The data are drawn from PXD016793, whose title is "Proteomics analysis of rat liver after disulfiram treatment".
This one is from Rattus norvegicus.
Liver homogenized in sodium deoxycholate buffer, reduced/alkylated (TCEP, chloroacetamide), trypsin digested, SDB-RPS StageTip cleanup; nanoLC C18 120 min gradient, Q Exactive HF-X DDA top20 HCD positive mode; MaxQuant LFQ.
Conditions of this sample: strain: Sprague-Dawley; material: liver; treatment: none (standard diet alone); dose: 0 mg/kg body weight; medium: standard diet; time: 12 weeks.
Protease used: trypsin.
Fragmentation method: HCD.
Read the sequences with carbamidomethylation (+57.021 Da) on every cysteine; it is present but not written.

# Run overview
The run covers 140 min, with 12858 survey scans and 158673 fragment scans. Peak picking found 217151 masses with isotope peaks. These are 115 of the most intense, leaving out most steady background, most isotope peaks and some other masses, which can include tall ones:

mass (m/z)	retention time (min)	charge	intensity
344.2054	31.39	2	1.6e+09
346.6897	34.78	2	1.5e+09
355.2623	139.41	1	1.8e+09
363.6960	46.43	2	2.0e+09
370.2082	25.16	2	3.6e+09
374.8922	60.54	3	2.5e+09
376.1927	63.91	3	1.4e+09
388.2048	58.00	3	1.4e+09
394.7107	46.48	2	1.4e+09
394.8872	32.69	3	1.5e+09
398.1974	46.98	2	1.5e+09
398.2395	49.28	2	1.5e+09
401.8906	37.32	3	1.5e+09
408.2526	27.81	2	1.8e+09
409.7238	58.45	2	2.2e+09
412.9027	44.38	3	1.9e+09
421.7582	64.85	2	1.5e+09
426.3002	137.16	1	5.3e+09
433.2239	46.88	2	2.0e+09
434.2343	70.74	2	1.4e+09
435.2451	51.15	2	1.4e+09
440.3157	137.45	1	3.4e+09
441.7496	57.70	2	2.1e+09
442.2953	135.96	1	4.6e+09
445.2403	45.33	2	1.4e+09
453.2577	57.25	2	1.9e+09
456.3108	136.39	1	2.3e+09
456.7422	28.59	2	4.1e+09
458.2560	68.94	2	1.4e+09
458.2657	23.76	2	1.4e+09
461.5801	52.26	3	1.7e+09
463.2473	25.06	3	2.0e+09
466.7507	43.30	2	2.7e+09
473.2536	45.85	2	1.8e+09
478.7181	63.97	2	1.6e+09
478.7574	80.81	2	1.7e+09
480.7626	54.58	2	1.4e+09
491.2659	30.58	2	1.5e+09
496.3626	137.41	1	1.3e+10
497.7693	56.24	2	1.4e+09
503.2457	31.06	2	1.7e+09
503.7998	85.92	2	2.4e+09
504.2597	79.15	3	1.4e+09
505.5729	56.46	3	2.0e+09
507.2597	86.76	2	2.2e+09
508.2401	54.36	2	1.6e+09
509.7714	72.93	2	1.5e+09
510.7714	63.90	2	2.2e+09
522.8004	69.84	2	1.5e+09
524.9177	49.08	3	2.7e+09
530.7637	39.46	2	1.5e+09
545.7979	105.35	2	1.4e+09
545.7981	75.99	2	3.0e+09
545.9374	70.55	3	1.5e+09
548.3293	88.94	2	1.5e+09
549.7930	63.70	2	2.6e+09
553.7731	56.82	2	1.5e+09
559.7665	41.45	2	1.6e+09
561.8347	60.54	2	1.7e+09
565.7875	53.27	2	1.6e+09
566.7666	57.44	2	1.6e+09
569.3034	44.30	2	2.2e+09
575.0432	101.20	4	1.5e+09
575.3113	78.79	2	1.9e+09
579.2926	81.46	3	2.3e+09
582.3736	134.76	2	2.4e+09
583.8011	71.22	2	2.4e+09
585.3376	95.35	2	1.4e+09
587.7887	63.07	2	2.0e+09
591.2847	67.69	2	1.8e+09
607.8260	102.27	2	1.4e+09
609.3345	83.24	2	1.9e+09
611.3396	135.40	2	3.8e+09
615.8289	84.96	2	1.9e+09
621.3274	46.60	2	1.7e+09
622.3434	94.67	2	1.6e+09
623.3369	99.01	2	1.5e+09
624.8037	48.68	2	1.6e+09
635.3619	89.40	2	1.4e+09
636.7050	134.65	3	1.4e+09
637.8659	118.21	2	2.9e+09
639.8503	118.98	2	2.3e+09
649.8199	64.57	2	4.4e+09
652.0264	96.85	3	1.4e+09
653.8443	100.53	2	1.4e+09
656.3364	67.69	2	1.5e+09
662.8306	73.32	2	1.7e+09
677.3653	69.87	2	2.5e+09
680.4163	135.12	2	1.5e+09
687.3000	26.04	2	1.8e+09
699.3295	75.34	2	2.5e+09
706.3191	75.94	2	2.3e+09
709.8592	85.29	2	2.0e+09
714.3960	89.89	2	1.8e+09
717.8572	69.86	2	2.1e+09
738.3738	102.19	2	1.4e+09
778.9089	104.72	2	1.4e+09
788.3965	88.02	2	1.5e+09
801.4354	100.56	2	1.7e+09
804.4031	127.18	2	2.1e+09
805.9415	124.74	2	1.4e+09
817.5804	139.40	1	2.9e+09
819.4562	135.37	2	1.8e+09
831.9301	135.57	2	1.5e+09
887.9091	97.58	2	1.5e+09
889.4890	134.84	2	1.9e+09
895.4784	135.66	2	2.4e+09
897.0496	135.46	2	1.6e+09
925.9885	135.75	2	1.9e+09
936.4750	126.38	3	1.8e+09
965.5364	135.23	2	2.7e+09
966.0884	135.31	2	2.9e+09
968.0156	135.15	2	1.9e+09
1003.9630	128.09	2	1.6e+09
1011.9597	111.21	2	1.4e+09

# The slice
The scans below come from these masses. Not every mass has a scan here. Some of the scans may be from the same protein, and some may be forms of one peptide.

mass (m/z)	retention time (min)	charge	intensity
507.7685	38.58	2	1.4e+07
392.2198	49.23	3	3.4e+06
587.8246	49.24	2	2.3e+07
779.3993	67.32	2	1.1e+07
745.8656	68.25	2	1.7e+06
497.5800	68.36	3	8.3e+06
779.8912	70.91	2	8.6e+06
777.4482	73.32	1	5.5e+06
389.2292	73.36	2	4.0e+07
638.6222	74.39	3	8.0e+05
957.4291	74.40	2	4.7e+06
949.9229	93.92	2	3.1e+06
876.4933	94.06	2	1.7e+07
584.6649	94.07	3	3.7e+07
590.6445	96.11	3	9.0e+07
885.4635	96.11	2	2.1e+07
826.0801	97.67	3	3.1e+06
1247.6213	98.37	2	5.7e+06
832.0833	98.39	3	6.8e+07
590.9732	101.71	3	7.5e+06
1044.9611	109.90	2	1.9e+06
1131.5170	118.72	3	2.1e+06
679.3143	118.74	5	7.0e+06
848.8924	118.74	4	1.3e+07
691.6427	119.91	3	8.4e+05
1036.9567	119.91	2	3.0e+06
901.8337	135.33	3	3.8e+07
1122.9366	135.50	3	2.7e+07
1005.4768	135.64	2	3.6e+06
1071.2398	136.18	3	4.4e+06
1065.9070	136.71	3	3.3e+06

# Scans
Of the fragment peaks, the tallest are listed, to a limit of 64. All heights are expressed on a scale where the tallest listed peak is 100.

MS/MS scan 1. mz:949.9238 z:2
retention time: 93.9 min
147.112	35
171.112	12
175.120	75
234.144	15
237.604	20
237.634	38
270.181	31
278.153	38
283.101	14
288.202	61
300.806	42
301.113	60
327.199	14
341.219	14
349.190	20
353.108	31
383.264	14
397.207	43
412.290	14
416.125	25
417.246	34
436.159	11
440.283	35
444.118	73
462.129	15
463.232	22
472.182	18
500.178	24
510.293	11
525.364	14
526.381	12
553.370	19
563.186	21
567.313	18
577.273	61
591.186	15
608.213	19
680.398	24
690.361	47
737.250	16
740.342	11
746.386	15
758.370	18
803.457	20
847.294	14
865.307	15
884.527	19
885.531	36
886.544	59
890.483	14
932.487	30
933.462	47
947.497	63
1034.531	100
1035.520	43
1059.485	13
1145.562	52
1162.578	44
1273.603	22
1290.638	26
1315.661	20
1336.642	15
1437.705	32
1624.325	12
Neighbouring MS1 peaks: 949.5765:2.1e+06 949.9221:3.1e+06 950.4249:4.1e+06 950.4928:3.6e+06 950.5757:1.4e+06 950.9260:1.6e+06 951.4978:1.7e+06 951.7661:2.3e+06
Sequence: EN(+0.98)GCFQQSGSLLNNAMK (prob. 0.98)
Fragment assignments:
y1+ 147.112
y2+ 278.153
int LLN 341.219
y3+ 349.190
b4-H2O+ 444.118
b4+ 462.129
y4+ 463.232
y5+ 577.273
b5-H2O+ 591.186
y6+ 690.361
b6+ 737.250
y7+ 803.457
b7-H2O+ 847.294
b7+ 865.307
y8+ 890.483
y9+ 947.497
y10+ 1034.531
y11-NH3+ 1145.562
y11+ 1162.578
y12-NH3+ 1273.603
y12+ 1290.638
y13+ 1437.705

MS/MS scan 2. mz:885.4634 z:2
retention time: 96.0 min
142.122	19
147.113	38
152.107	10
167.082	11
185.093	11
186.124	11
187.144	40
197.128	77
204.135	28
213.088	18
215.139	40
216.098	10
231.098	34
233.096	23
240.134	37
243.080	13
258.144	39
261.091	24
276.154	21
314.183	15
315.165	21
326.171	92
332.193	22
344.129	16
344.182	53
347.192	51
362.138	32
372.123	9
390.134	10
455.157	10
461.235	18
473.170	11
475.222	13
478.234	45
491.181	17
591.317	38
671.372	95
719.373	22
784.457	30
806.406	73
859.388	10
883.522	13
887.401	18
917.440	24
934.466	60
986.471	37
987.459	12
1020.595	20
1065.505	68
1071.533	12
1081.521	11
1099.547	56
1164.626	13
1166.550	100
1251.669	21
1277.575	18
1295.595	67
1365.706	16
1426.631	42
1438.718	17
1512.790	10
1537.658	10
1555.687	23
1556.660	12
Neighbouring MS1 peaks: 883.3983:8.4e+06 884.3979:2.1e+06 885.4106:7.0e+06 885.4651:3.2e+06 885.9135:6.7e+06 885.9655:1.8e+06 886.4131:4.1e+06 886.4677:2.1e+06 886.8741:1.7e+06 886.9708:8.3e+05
Sequence: GSIFNSGSHVLPLEQGK (prob. 0.99)
Fragment assignments:
y1+ 147.113
y2-H2O+ 186.124
y2+ 204.135
b3-H2O+ 240.134
b3+ 258.144
y3-H2O+ 314.183
y3-NH3+ 315.165
y3+ 332.193
y4+ 461.235
y6+ 671.372
y7+ 784.457
y8+ 883.522
b9+ 887.401
b10+ 986.471
y9+ 1020.595
b11+ 1099.547
y11+ 1164.626
y12+ 1251.669
y13+ 1365.706
b14+ 1438.718
y14+ 1512.790
Probable second peptide in the scan: LTEMETMQSQLMAEK/2 at m/z 885.41, with b2+ 215.139, y2+ 276.154, b3+ 344.182, y3+ 347.192, b4+ 475.222, y4+ 478.234, y5+ 591.317, y6+ 719.373, y7+ 806.406, y8+ 934.466, y9+ 1065.505, y10+ 1166.550, y11+ 1295.595, y12+ 1426.631, y13+ 1555.687

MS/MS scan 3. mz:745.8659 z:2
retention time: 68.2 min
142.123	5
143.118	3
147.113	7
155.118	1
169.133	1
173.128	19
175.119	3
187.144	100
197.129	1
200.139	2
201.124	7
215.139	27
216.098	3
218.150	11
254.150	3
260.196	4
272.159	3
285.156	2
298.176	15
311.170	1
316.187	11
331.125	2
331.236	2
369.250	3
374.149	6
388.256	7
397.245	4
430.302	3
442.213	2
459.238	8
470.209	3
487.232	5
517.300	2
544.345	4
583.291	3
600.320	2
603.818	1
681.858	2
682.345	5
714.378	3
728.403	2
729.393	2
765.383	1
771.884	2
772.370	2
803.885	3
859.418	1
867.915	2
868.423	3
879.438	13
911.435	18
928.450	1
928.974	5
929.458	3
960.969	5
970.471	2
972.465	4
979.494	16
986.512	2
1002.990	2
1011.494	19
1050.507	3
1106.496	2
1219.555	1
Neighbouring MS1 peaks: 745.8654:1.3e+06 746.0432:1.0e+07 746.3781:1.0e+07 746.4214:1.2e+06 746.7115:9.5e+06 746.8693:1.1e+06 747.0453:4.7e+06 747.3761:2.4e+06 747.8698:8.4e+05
Sequence: ATVLNYM(+15.99)PHCIR (prob. 0.90)
Fragment assignments:
y1+ 175.119
b3-H2O+ 254.150
b3+ 272.159
y5+ 682.345
y6-CH4SO+ 765.383
y7-CH4SO+ 928.450
b9-CH4SO+ 979.494
y8+ 1106.496
y9+ 1219.555

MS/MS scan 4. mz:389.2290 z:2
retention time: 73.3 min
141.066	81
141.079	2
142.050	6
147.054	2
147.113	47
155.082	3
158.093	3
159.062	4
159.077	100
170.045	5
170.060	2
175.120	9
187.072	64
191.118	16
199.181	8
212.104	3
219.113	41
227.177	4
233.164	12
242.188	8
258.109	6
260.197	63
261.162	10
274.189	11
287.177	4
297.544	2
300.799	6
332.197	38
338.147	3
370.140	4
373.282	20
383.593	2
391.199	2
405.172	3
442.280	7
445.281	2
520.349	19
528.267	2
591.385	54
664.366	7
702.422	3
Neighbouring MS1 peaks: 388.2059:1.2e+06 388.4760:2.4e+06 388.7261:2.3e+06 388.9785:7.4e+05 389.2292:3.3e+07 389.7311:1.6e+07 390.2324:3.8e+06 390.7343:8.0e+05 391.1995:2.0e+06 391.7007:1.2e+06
Sequence: GEAFILK (prob. 0.98)
Fragment assignments:
y1+ 147.113
a2+ 159.077
b2+ 187.072
int AF-CO 191.118
int IL-CO 199.181
int AF 219.113
int IL 227.177
int FI-CO 233.164
y2-H2O+ 242.188
b3+ 258.109
y2+ 260.197
int FI 261.162
int AFI 332.197
y3+ 373.282
int AFIL 445.281
y4+ 520.349
y5+ 591.385
y6-H2O+ 702.422

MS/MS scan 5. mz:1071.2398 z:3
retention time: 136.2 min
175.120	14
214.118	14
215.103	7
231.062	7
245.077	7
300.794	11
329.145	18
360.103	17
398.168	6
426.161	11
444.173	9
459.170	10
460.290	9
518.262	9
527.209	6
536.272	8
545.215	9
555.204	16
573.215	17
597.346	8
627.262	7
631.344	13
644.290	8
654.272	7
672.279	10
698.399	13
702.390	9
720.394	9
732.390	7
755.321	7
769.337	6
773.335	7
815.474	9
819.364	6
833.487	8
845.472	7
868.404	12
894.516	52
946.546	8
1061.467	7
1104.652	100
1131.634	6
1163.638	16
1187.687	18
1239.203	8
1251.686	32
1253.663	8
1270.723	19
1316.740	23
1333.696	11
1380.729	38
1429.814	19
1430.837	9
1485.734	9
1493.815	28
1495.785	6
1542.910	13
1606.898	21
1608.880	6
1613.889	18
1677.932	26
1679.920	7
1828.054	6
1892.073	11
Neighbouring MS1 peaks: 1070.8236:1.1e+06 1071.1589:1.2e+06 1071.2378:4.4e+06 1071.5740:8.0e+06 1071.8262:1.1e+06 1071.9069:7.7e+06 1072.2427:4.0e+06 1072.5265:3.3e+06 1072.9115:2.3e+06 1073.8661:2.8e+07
Sequence: GGVDDEVTLSAYITIALLEM(+15.99)PLPVTHSVVR (prob. 0.99)
Fragment assignments:
y1+ 175.120
b3+ 214.118
int VD 215.103
int DD 231.062
int DE 245.077
b4+ 329.145
int DDE 360.103
b5-H2O+ 426.161
b5+ 444.173
int VDDE 459.170
y4+ 460.290
b6-H2O+ 555.204
b6+ 573.215
y5+ 597.346
a7+ 644.290
b7-H2O+ 654.272
b7+ 672.279
y6+ 698.399
b8-H2O+ 755.321
b8+ 773.335
b9-H2O+ 868.404
y8+ 894.516
y17++ 946.546
y10+ 1104.652
y21++ 1163.638
y11-CH4SO+ 1187.687
y11+ 1251.686
y23++ 1270.723
y12-CH4SO+ 1316.740
y12+ 1380.729
y13-CH4SO+ 1429.814
y13+ 1493.815
y14+ 1606.898
y15+ 1677.932
y17+ 1892.073

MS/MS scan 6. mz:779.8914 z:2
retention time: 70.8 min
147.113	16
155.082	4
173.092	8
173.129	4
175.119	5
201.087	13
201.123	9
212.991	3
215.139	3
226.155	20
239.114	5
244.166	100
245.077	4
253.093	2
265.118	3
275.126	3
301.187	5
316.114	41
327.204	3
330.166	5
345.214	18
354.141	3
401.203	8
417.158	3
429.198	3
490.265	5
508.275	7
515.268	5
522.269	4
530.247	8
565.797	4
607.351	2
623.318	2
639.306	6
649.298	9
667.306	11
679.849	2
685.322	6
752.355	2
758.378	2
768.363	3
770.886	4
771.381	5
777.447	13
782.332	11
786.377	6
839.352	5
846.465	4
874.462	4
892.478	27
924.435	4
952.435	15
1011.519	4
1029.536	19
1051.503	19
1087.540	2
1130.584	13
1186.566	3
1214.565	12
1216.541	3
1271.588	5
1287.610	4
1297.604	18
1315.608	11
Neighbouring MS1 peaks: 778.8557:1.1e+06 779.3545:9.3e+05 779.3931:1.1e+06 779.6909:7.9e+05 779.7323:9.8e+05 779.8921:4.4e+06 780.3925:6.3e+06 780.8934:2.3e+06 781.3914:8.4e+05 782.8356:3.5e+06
Sequence: AEDITHN(+0.98)GIVYTPK (prob. 0.99)
Fragment assignments:
y1+ 147.113
a2+ 173.092
b2+ 201.087
int IT 215.139
y2-H2O+ 226.155
int TH 239.114
y2+ 244.166
int ED 245.077
int HN(+0.98) 253.093
int YT 265.118
b3+ 316.114
y3-H2O+ 327.204
int DIT 330.166
y3+ 345.214
int THN(+0.98) 354.141
a4+ 401.203
b4+ 429.198
y4-H2O+ 490.265
y4+ 508.275
y9++ 515.268
b5+ 530.247
y10++ 565.797
y5+ 607.351
a6+ 639.306
b6-H2O+ 649.298
b6+ 667.306
y12++ 679.849
p-H2O++ 770.886
p-NH3++ 771.381
y7+ 777.447
b7+ 782.332
b8+ 839.352
y8-H2O+ 874.462
y8+ 892.478
b9+ 952.435
y9-H2O+ 1011.519
y9+ 1029.536
b10+ 1051.503
y10+ 1130.584
a11+ 1186.566
b11+ 1214.565
b12-H2O+ 1297.604
b12+ 1315.608

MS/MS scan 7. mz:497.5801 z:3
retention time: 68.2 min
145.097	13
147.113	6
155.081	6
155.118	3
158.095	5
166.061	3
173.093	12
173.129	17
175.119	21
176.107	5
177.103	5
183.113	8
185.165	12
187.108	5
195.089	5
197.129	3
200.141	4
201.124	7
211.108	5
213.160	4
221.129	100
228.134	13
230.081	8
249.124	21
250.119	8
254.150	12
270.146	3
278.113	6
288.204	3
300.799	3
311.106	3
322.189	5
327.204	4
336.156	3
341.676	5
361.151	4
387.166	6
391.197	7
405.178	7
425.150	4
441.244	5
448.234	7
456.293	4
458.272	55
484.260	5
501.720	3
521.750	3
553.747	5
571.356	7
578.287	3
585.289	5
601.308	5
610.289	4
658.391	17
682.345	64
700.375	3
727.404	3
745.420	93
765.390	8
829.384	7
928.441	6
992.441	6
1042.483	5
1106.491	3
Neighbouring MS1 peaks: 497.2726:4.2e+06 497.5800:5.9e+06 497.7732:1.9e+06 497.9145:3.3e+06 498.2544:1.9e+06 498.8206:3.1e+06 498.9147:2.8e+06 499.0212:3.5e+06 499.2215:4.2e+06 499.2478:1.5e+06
The same neutral mass as scan 3, in a different charge state and at about the same time. The peaks in common include scan 3's y1+, y5+ and y8+.
Sequence: ATVLNYM(+15.99)PHCIR (prob. 0.99)
Fragment assignments:
a2+ 145.097
b2-H2O+ 155.081
y1-NH3+ 158.095
b2+ 173.093
y1+ 175.119
b3-H2O+ 254.150
y2+ 288.204
int VLN 327.204
y5++ 341.676
int LNY 391.197
int NYM(+15.99) 425.150
y3+ 448.234
y8-CH4SO++ 521.750
y8++ 553.747
y9-CH4SO++ 578.287
y4+ 585.289
y9++ 610.289
y5+ 682.345
y6+ 829.384
y7-CH4SO+ 928.441
y7+ 992.441
y8-CH4SO+ 1042.483
y8+ 1106.491

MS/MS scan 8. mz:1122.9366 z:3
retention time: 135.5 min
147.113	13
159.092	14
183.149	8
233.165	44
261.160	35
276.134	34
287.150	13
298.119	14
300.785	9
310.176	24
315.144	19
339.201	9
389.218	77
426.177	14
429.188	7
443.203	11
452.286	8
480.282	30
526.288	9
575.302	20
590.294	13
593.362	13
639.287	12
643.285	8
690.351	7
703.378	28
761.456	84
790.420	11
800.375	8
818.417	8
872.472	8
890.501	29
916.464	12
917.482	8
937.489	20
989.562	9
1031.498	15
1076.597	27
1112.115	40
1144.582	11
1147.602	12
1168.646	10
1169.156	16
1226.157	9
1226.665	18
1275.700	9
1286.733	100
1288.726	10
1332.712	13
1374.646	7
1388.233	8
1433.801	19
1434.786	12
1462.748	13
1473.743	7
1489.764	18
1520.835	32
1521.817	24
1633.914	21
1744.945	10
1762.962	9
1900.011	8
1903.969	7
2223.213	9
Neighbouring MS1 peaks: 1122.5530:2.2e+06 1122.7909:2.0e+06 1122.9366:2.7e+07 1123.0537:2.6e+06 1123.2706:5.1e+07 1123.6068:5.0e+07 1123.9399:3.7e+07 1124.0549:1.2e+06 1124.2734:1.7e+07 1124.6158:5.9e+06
Sequence: IFQWQNVDLPGGLHQLSFPLSVEPALGIYK (prob. 0.99)
Fragment assignments:
y1+ 147.113
immonium W 159.092
a2+ 233.165
b2+ 261.160
int FQ 276.134
int QW-CO 287.150
y2+ 310.176
int QW 315.144
int PALG 339.201
b3+ 389.218
int WQN 429.188
int QWQ 443.203
int PALGI 452.286
y4+ 480.282
int PLSVE 526.288
b4+ 575.302
y5+ 593.362
y7+ 761.456
b6-NH3+ 800.375
y8+ 890.501
b7+ 916.464
y9+ 989.562
b8+ 1031.498
y10+ 1076.597
y21++ 1112.115
b9+ 1144.582
y22++ 1168.646
y22++ M+1 1169.156
y23++ 1226.157
y23++ M+1 1226.665
y24++ 1275.700
y12+ 1286.733
y25++ 1332.712
y26-NH3++ 1388.233
y13+ 1433.801
y14+ 1520.835
y15+ 1633.914
y16-NH3+ 1744.945
y21+ 2223.213

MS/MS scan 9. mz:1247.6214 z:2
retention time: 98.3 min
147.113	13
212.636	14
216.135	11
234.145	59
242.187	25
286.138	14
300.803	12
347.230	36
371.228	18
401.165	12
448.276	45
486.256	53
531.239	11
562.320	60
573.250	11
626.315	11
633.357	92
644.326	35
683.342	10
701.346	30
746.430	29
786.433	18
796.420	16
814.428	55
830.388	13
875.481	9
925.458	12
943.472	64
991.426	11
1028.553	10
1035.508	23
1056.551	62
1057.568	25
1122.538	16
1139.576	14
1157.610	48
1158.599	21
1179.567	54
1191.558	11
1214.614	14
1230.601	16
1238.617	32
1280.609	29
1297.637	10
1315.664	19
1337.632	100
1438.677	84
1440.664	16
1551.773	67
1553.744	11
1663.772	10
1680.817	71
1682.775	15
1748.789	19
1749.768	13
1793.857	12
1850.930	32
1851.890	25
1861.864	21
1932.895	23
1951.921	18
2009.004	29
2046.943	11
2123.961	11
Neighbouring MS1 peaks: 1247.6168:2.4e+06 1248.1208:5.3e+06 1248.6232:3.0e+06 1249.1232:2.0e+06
Sequence: IKEDGTGIELTGTGSCEIANTLSK (prob. 0.99)
Fragment assignments:
y1+ 147.113
y2-H2O+ 216.135
y2+ 234.145
b2+ 242.187
y3+ 347.230
b3+ 371.228
y4+ 448.276
b4+ 486.256
y5+ 562.320
b6-H2O+ 626.315
y6+ 633.357
b6+ 644.326
b7-H2O+ 683.342
b7+ 701.346
y7+ 746.430
a8+ 786.433
b8-H2O+ 796.420
b8+ 814.428
y8+ 875.481
b9-H2O+ 925.458
b9+ 943.472
a10+ 1028.553
y9+ 1035.508
b10+ 1056.551
y10+ 1122.538
b11-H2O+ 1139.576
b11+ 1157.610
y11+ 1179.567
b12+ 1214.614
p-H2O++ 1238.617
y12+ 1280.609
b13+ 1315.664
y13+ 1337.632
y14+ 1438.677
y15+ 1551.773
y16-NH3+ 1663.772
y16+ 1680.817
b17+ 1748.789
y18+ 1850.930
b18+ 1861.864
b19+ 1932.895
y20+ 2009.004
b20+ 2046.943

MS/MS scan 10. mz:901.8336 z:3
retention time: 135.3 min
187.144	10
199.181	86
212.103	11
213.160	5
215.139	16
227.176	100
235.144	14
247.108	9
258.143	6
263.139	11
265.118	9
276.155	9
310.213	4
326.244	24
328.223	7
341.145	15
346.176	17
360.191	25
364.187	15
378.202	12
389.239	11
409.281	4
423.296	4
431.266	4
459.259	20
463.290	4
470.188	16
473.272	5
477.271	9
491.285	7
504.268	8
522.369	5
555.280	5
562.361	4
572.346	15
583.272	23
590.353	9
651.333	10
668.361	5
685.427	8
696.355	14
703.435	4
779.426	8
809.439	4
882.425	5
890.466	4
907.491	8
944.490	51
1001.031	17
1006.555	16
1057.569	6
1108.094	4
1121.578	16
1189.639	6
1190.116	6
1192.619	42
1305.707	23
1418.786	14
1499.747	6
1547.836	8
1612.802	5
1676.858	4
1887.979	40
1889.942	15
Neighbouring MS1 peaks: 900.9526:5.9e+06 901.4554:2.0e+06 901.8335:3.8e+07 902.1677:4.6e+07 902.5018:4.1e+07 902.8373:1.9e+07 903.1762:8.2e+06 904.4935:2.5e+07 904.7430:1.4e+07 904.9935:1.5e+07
Sequence: LIVYTILPNEELIADVQKFDIEK (prob. 0.99)
Fragment assignments:
int TI-CO 187.144
a2+ 199.181
int PN 212.103
int IV 213.160
int TI 215.139
b2+ 227.176
int VY-CO 235.144
int YT-H2O 247.108
y2-H2O+ 258.143
int VY 263.139
int YT 265.118
y2+ 276.155
int TIL-H2O 310.213
b3+ 326.244
int TIL 328.223
int PNE 341.145
int VYT-H2O 346.176
int YTI-H2O 360.191
int VYT 364.187
int YTI 378.202
y3+ 389.239
int PNEE 470.188
int IVYT 477.271
int YTIL 491.285
y4+ 504.268
a5+ 562.361
b5-H2O+ 572.346
int PNEEL 583.272
b5+ 590.353
y5+ 651.333
b6-H2O+ 685.427
int PNEELI 696.355
b6+ 703.435
y6+ 779.426
y7-NH3+ 890.466
y7+ 907.491
y16++ 944.490
y17++ 1001.031
y8+ 1006.555
y18++ 1057.569
y19++ 1108.094
y9+ 1121.578
y20++ 1189.639
y10+ 1192.619
y11+ 1305.707
y12+ 1418.786
y13+ 1547.836
y14+ 1676.858
y16+ 1887.979

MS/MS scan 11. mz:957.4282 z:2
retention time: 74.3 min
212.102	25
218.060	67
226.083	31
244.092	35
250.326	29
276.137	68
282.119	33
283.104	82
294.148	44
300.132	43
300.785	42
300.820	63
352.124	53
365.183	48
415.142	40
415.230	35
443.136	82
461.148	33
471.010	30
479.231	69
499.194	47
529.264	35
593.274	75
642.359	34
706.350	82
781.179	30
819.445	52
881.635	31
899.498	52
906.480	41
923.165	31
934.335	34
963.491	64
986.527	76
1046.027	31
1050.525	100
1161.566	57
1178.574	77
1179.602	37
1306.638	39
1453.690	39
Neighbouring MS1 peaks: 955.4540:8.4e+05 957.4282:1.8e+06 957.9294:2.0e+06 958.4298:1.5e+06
Sequence: ENGCFQQSGSLLNNAM(+15.99)K (prob. 0.99)
Fragment assignments:
int GC 218.060
b2-H2O+ 226.083
b2+ 244.092
y2-H2O+ 276.137
b3-H2O+ 283.104
y2+ 294.148
int NNA 300.132
y3+ 365.183
y4-CH4SO+ 415.230
b4-H2O+ 443.136
b4+ 461.148
y4+ 479.231
y5+ 593.274
y6-CH4SO+ 642.359
y6+ 706.350
y7+ 819.445
y9-CH4SO+ 899.498
y8+ 906.480
b8-NH3+ 934.335
y9+ 963.491
y10-CH4SO+ 986.527
y10+ 1050.525
y11-NH3+ 1161.566
y11+ 1178.574
y12+ 1306.638
y13+ 1453.690

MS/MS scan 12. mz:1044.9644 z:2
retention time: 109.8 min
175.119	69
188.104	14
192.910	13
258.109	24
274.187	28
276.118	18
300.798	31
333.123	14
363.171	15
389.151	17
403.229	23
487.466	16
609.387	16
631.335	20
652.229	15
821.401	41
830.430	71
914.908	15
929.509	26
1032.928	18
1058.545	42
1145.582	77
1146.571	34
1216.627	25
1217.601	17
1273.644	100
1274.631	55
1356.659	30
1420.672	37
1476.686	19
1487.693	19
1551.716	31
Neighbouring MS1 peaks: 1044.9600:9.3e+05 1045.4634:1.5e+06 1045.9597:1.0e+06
Sequence: TSSMMMM(+15.99)GASEVAQEVEVR (prob. 0.90)
Fragment assignments:
y1+ 175.119
b3-H2O+ 258.109
y2+ 274.187
b3+ 276.118
b4-H2O+ 389.151
y3+ 403.229
y5+ 631.335
y7+ 830.430
y8+ 929.509
y9+ 1058.545
y10+ 1145.582
y11+ 1216.627
y12+ 1273.644
y13+ 1420.672
y14+ 1551.716

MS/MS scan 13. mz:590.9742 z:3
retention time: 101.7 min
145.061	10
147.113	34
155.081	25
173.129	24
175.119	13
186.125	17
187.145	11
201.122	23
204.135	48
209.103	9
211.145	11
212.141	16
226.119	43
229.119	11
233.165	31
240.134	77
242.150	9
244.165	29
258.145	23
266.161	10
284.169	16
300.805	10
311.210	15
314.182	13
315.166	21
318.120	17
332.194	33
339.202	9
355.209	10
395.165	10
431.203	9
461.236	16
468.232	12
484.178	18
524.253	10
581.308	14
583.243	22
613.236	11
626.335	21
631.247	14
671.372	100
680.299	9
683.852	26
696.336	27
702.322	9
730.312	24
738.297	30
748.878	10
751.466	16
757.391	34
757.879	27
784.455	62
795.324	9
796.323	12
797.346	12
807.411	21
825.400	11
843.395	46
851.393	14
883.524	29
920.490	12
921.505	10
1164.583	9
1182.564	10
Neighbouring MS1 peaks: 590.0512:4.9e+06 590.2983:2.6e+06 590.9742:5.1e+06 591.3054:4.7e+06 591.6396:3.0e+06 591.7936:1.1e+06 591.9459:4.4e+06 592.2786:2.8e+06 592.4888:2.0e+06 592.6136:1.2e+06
Against scan 2, this peptide measures about 0.99 Da heavier. Recurring here: scan 2's b3+, y1+, y2+, y3+, y4+, y6+, y7+ and y8+.
Sequence: GSIFN(+0.98)SGSHVLPLEQGK (prob. 0.98)
Fragment assignments:
b2+ 145.061
y1+ 147.113
int SI-CO 173.129
y2-H2O+ 186.125
int SI 201.122
y2+ 204.135
int LP 211.145
b3-H2O+ 240.134
b3+ 258.145
y3-H2O+ 314.182
y3-NH3+ 315.166
y3+ 332.194
y4+ 461.236
y12++ 626.335
y6+ 671.372
y13++ 683.852
y14-NH3++ 748.878
y14++ 757.391
y7+ 784.455
y8+ 883.524

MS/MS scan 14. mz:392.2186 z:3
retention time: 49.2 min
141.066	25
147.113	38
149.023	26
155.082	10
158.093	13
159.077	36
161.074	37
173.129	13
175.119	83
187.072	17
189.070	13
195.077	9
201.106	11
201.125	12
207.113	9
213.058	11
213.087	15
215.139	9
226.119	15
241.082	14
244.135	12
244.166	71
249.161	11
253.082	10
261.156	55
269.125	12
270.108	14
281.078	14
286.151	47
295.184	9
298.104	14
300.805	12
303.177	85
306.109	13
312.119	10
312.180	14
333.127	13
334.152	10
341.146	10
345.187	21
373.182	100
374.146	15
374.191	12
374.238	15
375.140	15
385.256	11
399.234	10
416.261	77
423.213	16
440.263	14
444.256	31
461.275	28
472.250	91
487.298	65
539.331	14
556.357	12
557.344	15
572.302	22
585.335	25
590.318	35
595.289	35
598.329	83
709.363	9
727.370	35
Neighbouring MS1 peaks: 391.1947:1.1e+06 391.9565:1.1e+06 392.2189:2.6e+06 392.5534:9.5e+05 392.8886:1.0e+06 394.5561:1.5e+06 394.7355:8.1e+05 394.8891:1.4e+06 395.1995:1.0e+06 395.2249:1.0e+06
Sequence: RSEVLESLNK (prob. 0.98)
Fragment assignments:
y1+ 147.113
y2+ 261.156
a3+ 345.187
b3+ 373.182
y3+ 374.238
a4+ 444.256
y4+ 461.275
b4+ 472.250
a5+ 557.344
y5-H2O+ 572.302
b5+ 585.335
y5+ 590.318

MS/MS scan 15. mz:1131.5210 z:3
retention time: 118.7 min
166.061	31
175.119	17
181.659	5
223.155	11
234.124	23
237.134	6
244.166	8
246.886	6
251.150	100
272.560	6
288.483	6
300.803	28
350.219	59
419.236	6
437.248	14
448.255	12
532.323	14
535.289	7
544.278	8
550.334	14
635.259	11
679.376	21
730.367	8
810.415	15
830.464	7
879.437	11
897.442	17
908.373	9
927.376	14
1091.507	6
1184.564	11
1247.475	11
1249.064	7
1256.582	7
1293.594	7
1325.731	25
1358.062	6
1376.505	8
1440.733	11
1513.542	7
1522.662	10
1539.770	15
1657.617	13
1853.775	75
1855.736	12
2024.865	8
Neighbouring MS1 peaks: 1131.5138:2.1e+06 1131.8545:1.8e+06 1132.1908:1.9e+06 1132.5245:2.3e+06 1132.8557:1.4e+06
Sequence: IHVSLEMSPDFLAVPVGSHEDSHCICGNER (prob. 0.99)
Fragment assignments:
y1+ 175.119
a2+ 223.155
int HV 237.134
b2+ 251.150
b3+ 350.219
b4-H2O+ 419.236
b4+ 437.248
b5-H2O+ 532.323
int PDFLA 544.278
b5+ 550.334
y5+ 635.259
b6+ 679.376
b7+ 810.415
b8-H2O+ 879.437
b8+ 897.442
y7+ 908.373
y16++ 927.376
b10-H2O+ 1091.507
y10+ 1247.475
b11+ 1256.582
y11+ 1376.505
b13+ 1440.733
b14+ 1539.770
y14+ 1657.617
y16+ 1853.775

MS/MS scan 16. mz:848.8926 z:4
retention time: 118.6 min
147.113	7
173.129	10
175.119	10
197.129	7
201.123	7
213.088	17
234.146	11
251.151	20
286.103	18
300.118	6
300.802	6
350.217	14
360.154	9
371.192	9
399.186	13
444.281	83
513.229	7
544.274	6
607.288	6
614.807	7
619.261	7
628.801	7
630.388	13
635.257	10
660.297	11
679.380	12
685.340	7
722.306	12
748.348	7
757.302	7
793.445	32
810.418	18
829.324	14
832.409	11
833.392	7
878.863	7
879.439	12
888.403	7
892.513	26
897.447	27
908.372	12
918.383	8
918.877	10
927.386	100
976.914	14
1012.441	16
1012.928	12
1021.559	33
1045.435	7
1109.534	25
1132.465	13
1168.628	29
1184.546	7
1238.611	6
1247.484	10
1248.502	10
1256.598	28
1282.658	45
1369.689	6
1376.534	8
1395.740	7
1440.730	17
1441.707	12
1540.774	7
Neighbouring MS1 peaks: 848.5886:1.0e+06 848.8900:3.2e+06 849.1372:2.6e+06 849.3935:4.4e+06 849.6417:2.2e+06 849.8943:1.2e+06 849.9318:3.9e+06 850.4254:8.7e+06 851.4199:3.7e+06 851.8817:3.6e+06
Same neutral mass as scan 15, at another charge and at about the same time. Shared peaks include that scan's b11+, b13+, y1+, y5+, y7+, y10+, y11+ and y16++.
Sequence: IHVSLEMSPDFLAVPVGSHEDSHCICGNER (prob. 0.99)
Fragment assignments:
int SL-CO 173.129
y1+ 175.119
int VP 197.129
int SL 201.123
int PD 213.088
b2+ 251.151
int SPD 300.118
b3+ 350.217
int PDF 360.154
int PDFLA 544.274
int PVGSHE 607.288
b11++ 628.801
y5+ 635.257
b6+ 679.380
b12++ 685.340
y6+ 748.348
y12++ 757.302
b7+ 810.418
y14++ 829.324
y15++ 878.863
b8-H2O+ 879.439
b8+ 897.447
y7+ 908.372
y16-H2O++ 918.383
y16-NH3++ 918.877
y16++ 927.386
y17++ 976.914
y18++ 1012.441
y8+ 1045.435
b10+ 1109.534
y9+ 1132.465
b11-H2O+ 1238.611
y10+ 1247.484
b11+ 1256.598
b12+ 1369.689
y11+ 1376.534
b13+ 1440.730

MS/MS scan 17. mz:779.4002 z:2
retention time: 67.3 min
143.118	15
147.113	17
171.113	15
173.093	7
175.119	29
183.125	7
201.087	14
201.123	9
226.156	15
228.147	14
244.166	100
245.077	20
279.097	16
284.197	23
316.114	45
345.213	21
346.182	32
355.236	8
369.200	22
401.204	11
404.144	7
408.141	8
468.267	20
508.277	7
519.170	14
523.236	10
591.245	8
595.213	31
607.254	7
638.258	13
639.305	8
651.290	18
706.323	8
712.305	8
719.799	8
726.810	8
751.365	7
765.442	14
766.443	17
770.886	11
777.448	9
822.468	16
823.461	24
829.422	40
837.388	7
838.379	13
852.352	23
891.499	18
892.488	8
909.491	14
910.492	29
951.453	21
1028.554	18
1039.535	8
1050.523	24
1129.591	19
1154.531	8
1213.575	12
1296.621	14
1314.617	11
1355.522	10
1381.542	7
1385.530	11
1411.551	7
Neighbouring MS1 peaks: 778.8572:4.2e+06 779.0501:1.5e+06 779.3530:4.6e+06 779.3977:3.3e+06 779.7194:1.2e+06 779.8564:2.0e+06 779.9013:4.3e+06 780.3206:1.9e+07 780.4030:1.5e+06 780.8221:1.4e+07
Against scan 6, the neutral mass is about 0.98 Da lighter. The peaks in common include that scan's b2+, b3+, y1+, y2+, y3+, y4+ and y7+. Moved by the same mass: that scan's b8+ to 838.379, b9+ to 951.453, b10+ to 1050.523, b11+ to 1213.575, b12+ to 1314.617.
Sequence: AEDITHNGIVYTPK (prob. 0.99)
Fragment assignments:
y1+ 147.113
a2+ 173.093
b2+ 201.087
y2-H2O+ 226.156
y2+ 244.166
b3+ 316.114
y3+ 345.213
y4+ 508.277
p-NH3++ 770.886
y7+ 777.448
b8+ 838.379
y8+ 891.499
b9+ 951.453
y9+ 1028.554
b10+ 1050.523
y10+ 1129.591
b11+ 1213.575
b12-H2O+ 1296.621
b12+ 1314.617

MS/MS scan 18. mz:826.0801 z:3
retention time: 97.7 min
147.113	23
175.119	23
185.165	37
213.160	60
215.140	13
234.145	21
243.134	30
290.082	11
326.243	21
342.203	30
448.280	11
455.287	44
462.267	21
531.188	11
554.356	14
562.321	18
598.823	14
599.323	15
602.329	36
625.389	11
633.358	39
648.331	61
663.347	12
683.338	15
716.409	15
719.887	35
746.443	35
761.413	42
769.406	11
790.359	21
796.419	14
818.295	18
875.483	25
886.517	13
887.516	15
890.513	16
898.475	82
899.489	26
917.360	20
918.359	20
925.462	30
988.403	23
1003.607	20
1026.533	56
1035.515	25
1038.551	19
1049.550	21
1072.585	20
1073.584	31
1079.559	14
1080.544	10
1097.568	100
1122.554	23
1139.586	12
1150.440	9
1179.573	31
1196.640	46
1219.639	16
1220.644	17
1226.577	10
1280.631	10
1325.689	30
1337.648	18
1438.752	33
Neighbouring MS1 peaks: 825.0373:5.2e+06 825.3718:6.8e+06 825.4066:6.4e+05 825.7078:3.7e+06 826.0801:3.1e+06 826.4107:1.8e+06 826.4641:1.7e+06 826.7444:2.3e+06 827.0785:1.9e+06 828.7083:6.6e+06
Sequence: IKED(-18.01)GTGIELTGTGSCEIANTLSK (prob. 0.50); IKEDGT(-18.01)GIELTGTGSCEIANTLSK (prob. 0.25); IKE(-18.01)DGTGIELTGTGSCEIANTLSK (prob. 0.10)
Fragment assignments (first sequence):
y1+ 147.113
y2+ 234.145
y4+ 448.280
y5+ 562.321
b12++ 598.823
b12++ M+1 599.323
y6+ 633.358
b7+ 683.338
y7+ 746.443
b8+ 796.419
y8+ 875.483
b9+ 925.462
y9+ 1035.515
b10+ 1038.551
y10+ 1122.554
b11+ 1139.586
y11+ 1179.573
y12+ 1280.631
y13+ 1337.648

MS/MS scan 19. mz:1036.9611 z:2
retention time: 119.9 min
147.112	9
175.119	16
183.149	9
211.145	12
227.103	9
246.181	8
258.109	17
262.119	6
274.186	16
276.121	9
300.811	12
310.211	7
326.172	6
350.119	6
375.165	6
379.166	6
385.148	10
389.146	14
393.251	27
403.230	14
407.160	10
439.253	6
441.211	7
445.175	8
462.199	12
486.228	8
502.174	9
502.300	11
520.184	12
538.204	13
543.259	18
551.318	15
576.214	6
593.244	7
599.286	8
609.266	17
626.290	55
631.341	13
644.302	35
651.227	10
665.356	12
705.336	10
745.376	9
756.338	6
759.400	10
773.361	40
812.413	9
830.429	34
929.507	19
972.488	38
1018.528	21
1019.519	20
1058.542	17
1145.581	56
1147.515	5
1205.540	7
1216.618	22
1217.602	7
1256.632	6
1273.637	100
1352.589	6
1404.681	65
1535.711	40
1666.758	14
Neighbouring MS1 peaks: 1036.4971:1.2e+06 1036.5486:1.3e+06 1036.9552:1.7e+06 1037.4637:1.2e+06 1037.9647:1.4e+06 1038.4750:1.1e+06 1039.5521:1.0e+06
Compared with scan 12, this peptide measures about 16.01 Da lighter. Shared peaks include scan 12's y3+, y5+, y7+, y8+, y9+, y10+, y11+ and y12+. Shifted by that mass: scan 12's y13+ to 1404.681, y14+ to 1535.711.
Sequence: TSSMMMMGASEVAQEVEVR (prob. 0.99)
Fragment assignments:
y1+ 175.119
b3-H2O+ 258.109
y2+ 274.186
b3+ 276.121
int SMM 350.119
a4+ 379.166
b4-H2O+ 389.146
y3+ 403.230
b4+ 407.160
y4+ 502.300
b5-H2O+ 520.184
b5+ 538.204
y5+ 631.341
b6-H2O+ 651.227
y6+ 759.400
y7+ 830.429
y8+ 929.507
y9+ 1058.542
y10+ 1145.581
y11+ 1216.618
y12+ 1273.637
y13+ 1404.681
y14+ 1535.711
y15+ 1666.758

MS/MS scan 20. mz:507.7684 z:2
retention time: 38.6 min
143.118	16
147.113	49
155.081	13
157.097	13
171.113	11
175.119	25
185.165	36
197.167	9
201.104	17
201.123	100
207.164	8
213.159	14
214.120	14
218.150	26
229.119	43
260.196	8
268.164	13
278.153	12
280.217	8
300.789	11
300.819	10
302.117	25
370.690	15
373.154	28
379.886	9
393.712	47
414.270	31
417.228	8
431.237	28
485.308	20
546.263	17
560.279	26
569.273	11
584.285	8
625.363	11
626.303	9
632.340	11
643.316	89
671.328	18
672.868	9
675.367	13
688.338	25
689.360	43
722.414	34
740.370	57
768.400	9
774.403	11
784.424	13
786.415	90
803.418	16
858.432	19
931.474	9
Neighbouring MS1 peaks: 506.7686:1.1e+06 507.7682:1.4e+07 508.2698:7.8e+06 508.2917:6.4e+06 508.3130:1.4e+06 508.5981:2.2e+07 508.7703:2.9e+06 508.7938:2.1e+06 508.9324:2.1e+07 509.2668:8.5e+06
Sequence: VEPGM(+15.99)APVAK (prob. 0.99)
Fragment assignments:
y1+ 147.113
a2+ 201.123
y2+ 218.150
b2+ 229.119
int APV 268.164
int PGM(+15.99) 302.117
int PGM(+15.99)A 373.154
y8++ 393.712
y4+ 414.270
y5+ 485.308
int PGM(+15.99)APV 569.273
y7-CH4SO+ 625.363
y6+ 632.340
y7+ 689.360
y8-CH4SO+ 722.414
y8+ 786.415

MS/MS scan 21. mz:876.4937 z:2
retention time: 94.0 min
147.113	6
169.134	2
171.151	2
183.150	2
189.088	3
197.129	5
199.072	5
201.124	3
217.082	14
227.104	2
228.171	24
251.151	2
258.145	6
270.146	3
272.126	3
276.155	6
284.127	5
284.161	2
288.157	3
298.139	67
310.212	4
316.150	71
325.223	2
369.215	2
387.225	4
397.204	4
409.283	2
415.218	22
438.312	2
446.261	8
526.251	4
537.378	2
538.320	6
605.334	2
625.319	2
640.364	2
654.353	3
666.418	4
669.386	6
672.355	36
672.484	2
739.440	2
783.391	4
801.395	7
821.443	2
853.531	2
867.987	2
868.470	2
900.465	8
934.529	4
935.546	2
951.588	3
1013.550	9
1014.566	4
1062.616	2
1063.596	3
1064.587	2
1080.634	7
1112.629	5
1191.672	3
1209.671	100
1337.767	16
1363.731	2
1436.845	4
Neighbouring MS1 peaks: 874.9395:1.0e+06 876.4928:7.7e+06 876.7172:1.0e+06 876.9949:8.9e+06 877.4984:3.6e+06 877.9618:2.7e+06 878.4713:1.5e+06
Sequence: DTVVKPVIVEPEGIEK (prob. 0.99)
Fragment assignments:
y1+ 147.113
int PV-CO 169.134
a2+ 189.088
int PV 197.129
b2-H2O+ 199.072
int TV 201.124
b2+ 217.082
int EP 227.104
int VK 228.171
y2-H2O+ 258.145
y2+ 276.155
a3+ 288.157
b3-H2O+ 298.139
int PVI 310.212
b3+ 316.150
int VKP 325.223
a4+ 387.225
b4-H2O+ 397.204
int PVIV 409.283
b4+ 415.218
y4+ 446.261
int PEGIE 526.251
int PVIVE 538.320
y11++ 605.334
b6+ 640.364
y12++ 669.386
y6+ 672.355
b7+ 739.440
y7-H2O+ 783.391
y7+ 801.395
p-NH3++ 867.987
y8+ 900.465
b9+ 951.588
y9+ 1013.550
b10-H2O+ 1062.616
b10-NH3+ 1063.596
b10+ 1080.634
y10+ 1112.629
y11-H2O+ 1191.672
y11+ 1209.671
y12+ 1337.767
y13+ 1436.845

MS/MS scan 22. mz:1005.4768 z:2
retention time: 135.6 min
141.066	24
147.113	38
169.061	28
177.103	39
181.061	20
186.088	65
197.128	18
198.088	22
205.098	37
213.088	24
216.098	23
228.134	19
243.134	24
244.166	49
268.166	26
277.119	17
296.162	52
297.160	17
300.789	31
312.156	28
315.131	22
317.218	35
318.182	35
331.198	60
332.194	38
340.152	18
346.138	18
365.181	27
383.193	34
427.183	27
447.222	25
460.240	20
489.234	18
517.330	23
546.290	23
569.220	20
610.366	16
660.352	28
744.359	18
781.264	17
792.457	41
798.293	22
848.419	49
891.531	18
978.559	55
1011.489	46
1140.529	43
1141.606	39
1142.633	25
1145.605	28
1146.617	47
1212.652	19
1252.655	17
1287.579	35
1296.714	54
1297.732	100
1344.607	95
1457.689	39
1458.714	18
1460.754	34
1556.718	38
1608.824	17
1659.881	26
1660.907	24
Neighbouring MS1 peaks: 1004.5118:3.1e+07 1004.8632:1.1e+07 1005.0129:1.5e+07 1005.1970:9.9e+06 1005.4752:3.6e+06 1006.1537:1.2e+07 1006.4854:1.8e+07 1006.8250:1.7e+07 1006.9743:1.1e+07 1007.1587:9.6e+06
Sequence: (-17.03)-QDLNDNDAYSVFQSIGLK (prob. 0.99)
Fragment assignments:
y1+ 147.113
a3+ 312.156
y3+ 317.218
b3+ 340.152
y5+ 517.330
b5+ 569.220
b7-NH3+ 781.264
y7+ 792.457
b7+ 798.293
y8+ 891.531
y9+ 978.559
y10+ 1141.606
y11+ 1212.652

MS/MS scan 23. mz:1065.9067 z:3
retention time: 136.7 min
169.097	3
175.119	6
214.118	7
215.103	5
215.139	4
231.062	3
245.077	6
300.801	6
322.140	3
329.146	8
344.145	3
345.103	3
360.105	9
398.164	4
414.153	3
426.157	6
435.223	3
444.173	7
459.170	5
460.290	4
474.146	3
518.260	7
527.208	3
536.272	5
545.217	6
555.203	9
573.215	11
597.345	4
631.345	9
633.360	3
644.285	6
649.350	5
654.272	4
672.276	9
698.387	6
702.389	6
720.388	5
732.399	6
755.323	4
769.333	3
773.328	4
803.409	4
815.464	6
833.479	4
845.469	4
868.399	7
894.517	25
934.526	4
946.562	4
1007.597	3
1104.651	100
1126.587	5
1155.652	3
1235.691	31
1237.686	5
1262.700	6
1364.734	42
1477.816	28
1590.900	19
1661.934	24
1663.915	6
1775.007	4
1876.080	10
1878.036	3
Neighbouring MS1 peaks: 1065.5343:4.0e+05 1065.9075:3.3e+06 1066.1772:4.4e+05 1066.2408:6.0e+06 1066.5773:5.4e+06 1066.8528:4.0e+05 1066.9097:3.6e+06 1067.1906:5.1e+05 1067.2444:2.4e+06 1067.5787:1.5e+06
Relative to scan 5, the neutral mass is about 16.00 Da lighter. Shared peaks include that scan's b7+, b8+, y1+, y4+, y5+, y6+, y8+ and y10+. Shifted by that mass: that scan's y11+ to 1235.691, y12+ to 1364.734, y13+ to 1477.816, y14+ to 1590.900, y15+ to 1661.934.
Sequence: GGVDDEVTLSAYITIALLEMPLPVTHSVVR (prob. 0.99)
Fragment assignments:
y1+ 175.119
b3+ 214.118
int VD 215.103
int TL 215.139
int DD 231.062
int DE 245.077
int SAY 322.140
b4+ 329.146
int DEV 344.145
int DDE 360.105
b5-H2O+ 426.157
int LSAY 435.223
b5+ 444.173
int VDDE 459.170
y4+ 460.290
a6+ 545.217
b6-H2O+ 555.203
b6+ 573.215
y5+ 597.345
a7+ 644.285
b7-H2O+ 654.272
b7+ 672.276
y6+ 698.387
b8-H2O+ 755.323
b8+ 773.328
b9-H2O+ 868.399
y8+ 894.517
y9+ 1007.597
y10+ 1104.651
y21++ 1155.652
y11+ 1235.691
y23++ 1262.700
y12+ 1364.734
y13+ 1477.816
y14+ 1590.900
y15+ 1661.934
y16+ 1775.007
y17+ 1876.080

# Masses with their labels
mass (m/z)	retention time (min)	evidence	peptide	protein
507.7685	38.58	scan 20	VEPGM(+15.99)APVAK	A1m
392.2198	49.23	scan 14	RSEVLESLNK	A1m
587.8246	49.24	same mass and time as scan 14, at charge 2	RSEVLESLNK	A1m
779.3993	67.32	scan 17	AEDITHNGIVYTPK	A1m
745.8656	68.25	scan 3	ATVLNYM(+15.99)PHCIR	A1m
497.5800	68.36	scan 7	ATVLNYM(+15.99)PHCIR	A1m
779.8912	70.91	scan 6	AEDITHN(+0.98)GIVYTPK	A1m
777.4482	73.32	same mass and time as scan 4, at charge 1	GEAFILK	A1m
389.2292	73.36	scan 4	GEAFILK	A1m
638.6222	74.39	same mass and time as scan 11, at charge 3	ENGCFQQSGSLLNNAM(+15.99)K	A1m
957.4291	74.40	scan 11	ENGCFQQSGSLLNNAM(+15.99)K	A1m
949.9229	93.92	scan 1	EN(+0.98)GCFQQSGSLLNNAMK	A1m
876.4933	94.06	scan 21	DTVVKPVIVEPEGIEK	A1m
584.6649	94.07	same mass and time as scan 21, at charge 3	DTVVKPVIVEPEGIEK	A1m
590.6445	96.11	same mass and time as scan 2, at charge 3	GSIFNSGSHVLPLEQGK	A1m
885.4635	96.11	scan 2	GSIFNSGSHVLPLEQGK	A1m
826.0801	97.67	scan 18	IKED(-18.01)GTGIELTGTGSCEIANTLSK (site uncertain)	A1m
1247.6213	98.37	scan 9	IKEDGTGIELTGTGSCEIANTLSK	A1m
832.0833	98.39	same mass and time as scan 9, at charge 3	IKEDGTGIELTGTGSCEIANTLSK	A1m
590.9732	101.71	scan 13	GSIFN(+0.98)SGSHVLPLEQGK	A1m
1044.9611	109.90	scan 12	TSSMMMM(+15.99)GASEVAQEVEVR	A1m
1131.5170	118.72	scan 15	IHVSLEMSPDFLAVPVGSHEDSHCICGNER	A1m
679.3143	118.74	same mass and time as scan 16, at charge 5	IHVSLEMSPDFLAVPVGSHEDSHCICGNER	A1m
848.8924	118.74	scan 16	IHVSLEMSPDFLAVPVGSHEDSHCICGNER	A1m
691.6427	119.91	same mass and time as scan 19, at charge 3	TSSMMMMGASEVAQEVEVR	A1m
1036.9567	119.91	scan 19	TSSMMMMGASEVAQEVEVR	A1m
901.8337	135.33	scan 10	LIVYTILPNEELIADVQKFDIEK	A1m
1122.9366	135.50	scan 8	IFQWQNVDLPGGLHQLSFPLSVEPALGIYK	A1m
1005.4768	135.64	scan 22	(-17.03)-QDLNDNDAYSVFQSIGLK	A1m
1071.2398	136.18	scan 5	GGVDDEVTLSAYITIALLEM(+15.99)PLPVTHSVVR	A1m
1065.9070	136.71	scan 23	GGVDDEVTLSAYITIALLEMPLPVTHSVVR	A1m

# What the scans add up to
- Scans 1, 2, 3, 4, 5, 6, 7, 8, 9, 10, 11, 12, 13, 14, 15, 16, 17, 18, 19, 20, 21, 22 and 23: 15 peptides of Alpha-1-macroglobulin (A1m, Q63041). These scans cover residues 173-202, 325-348, 502-518, 529-561, 645-676, 724-742, 819-867, 911-926, 1091-1137 and 1177-1186 of its 1500 residues.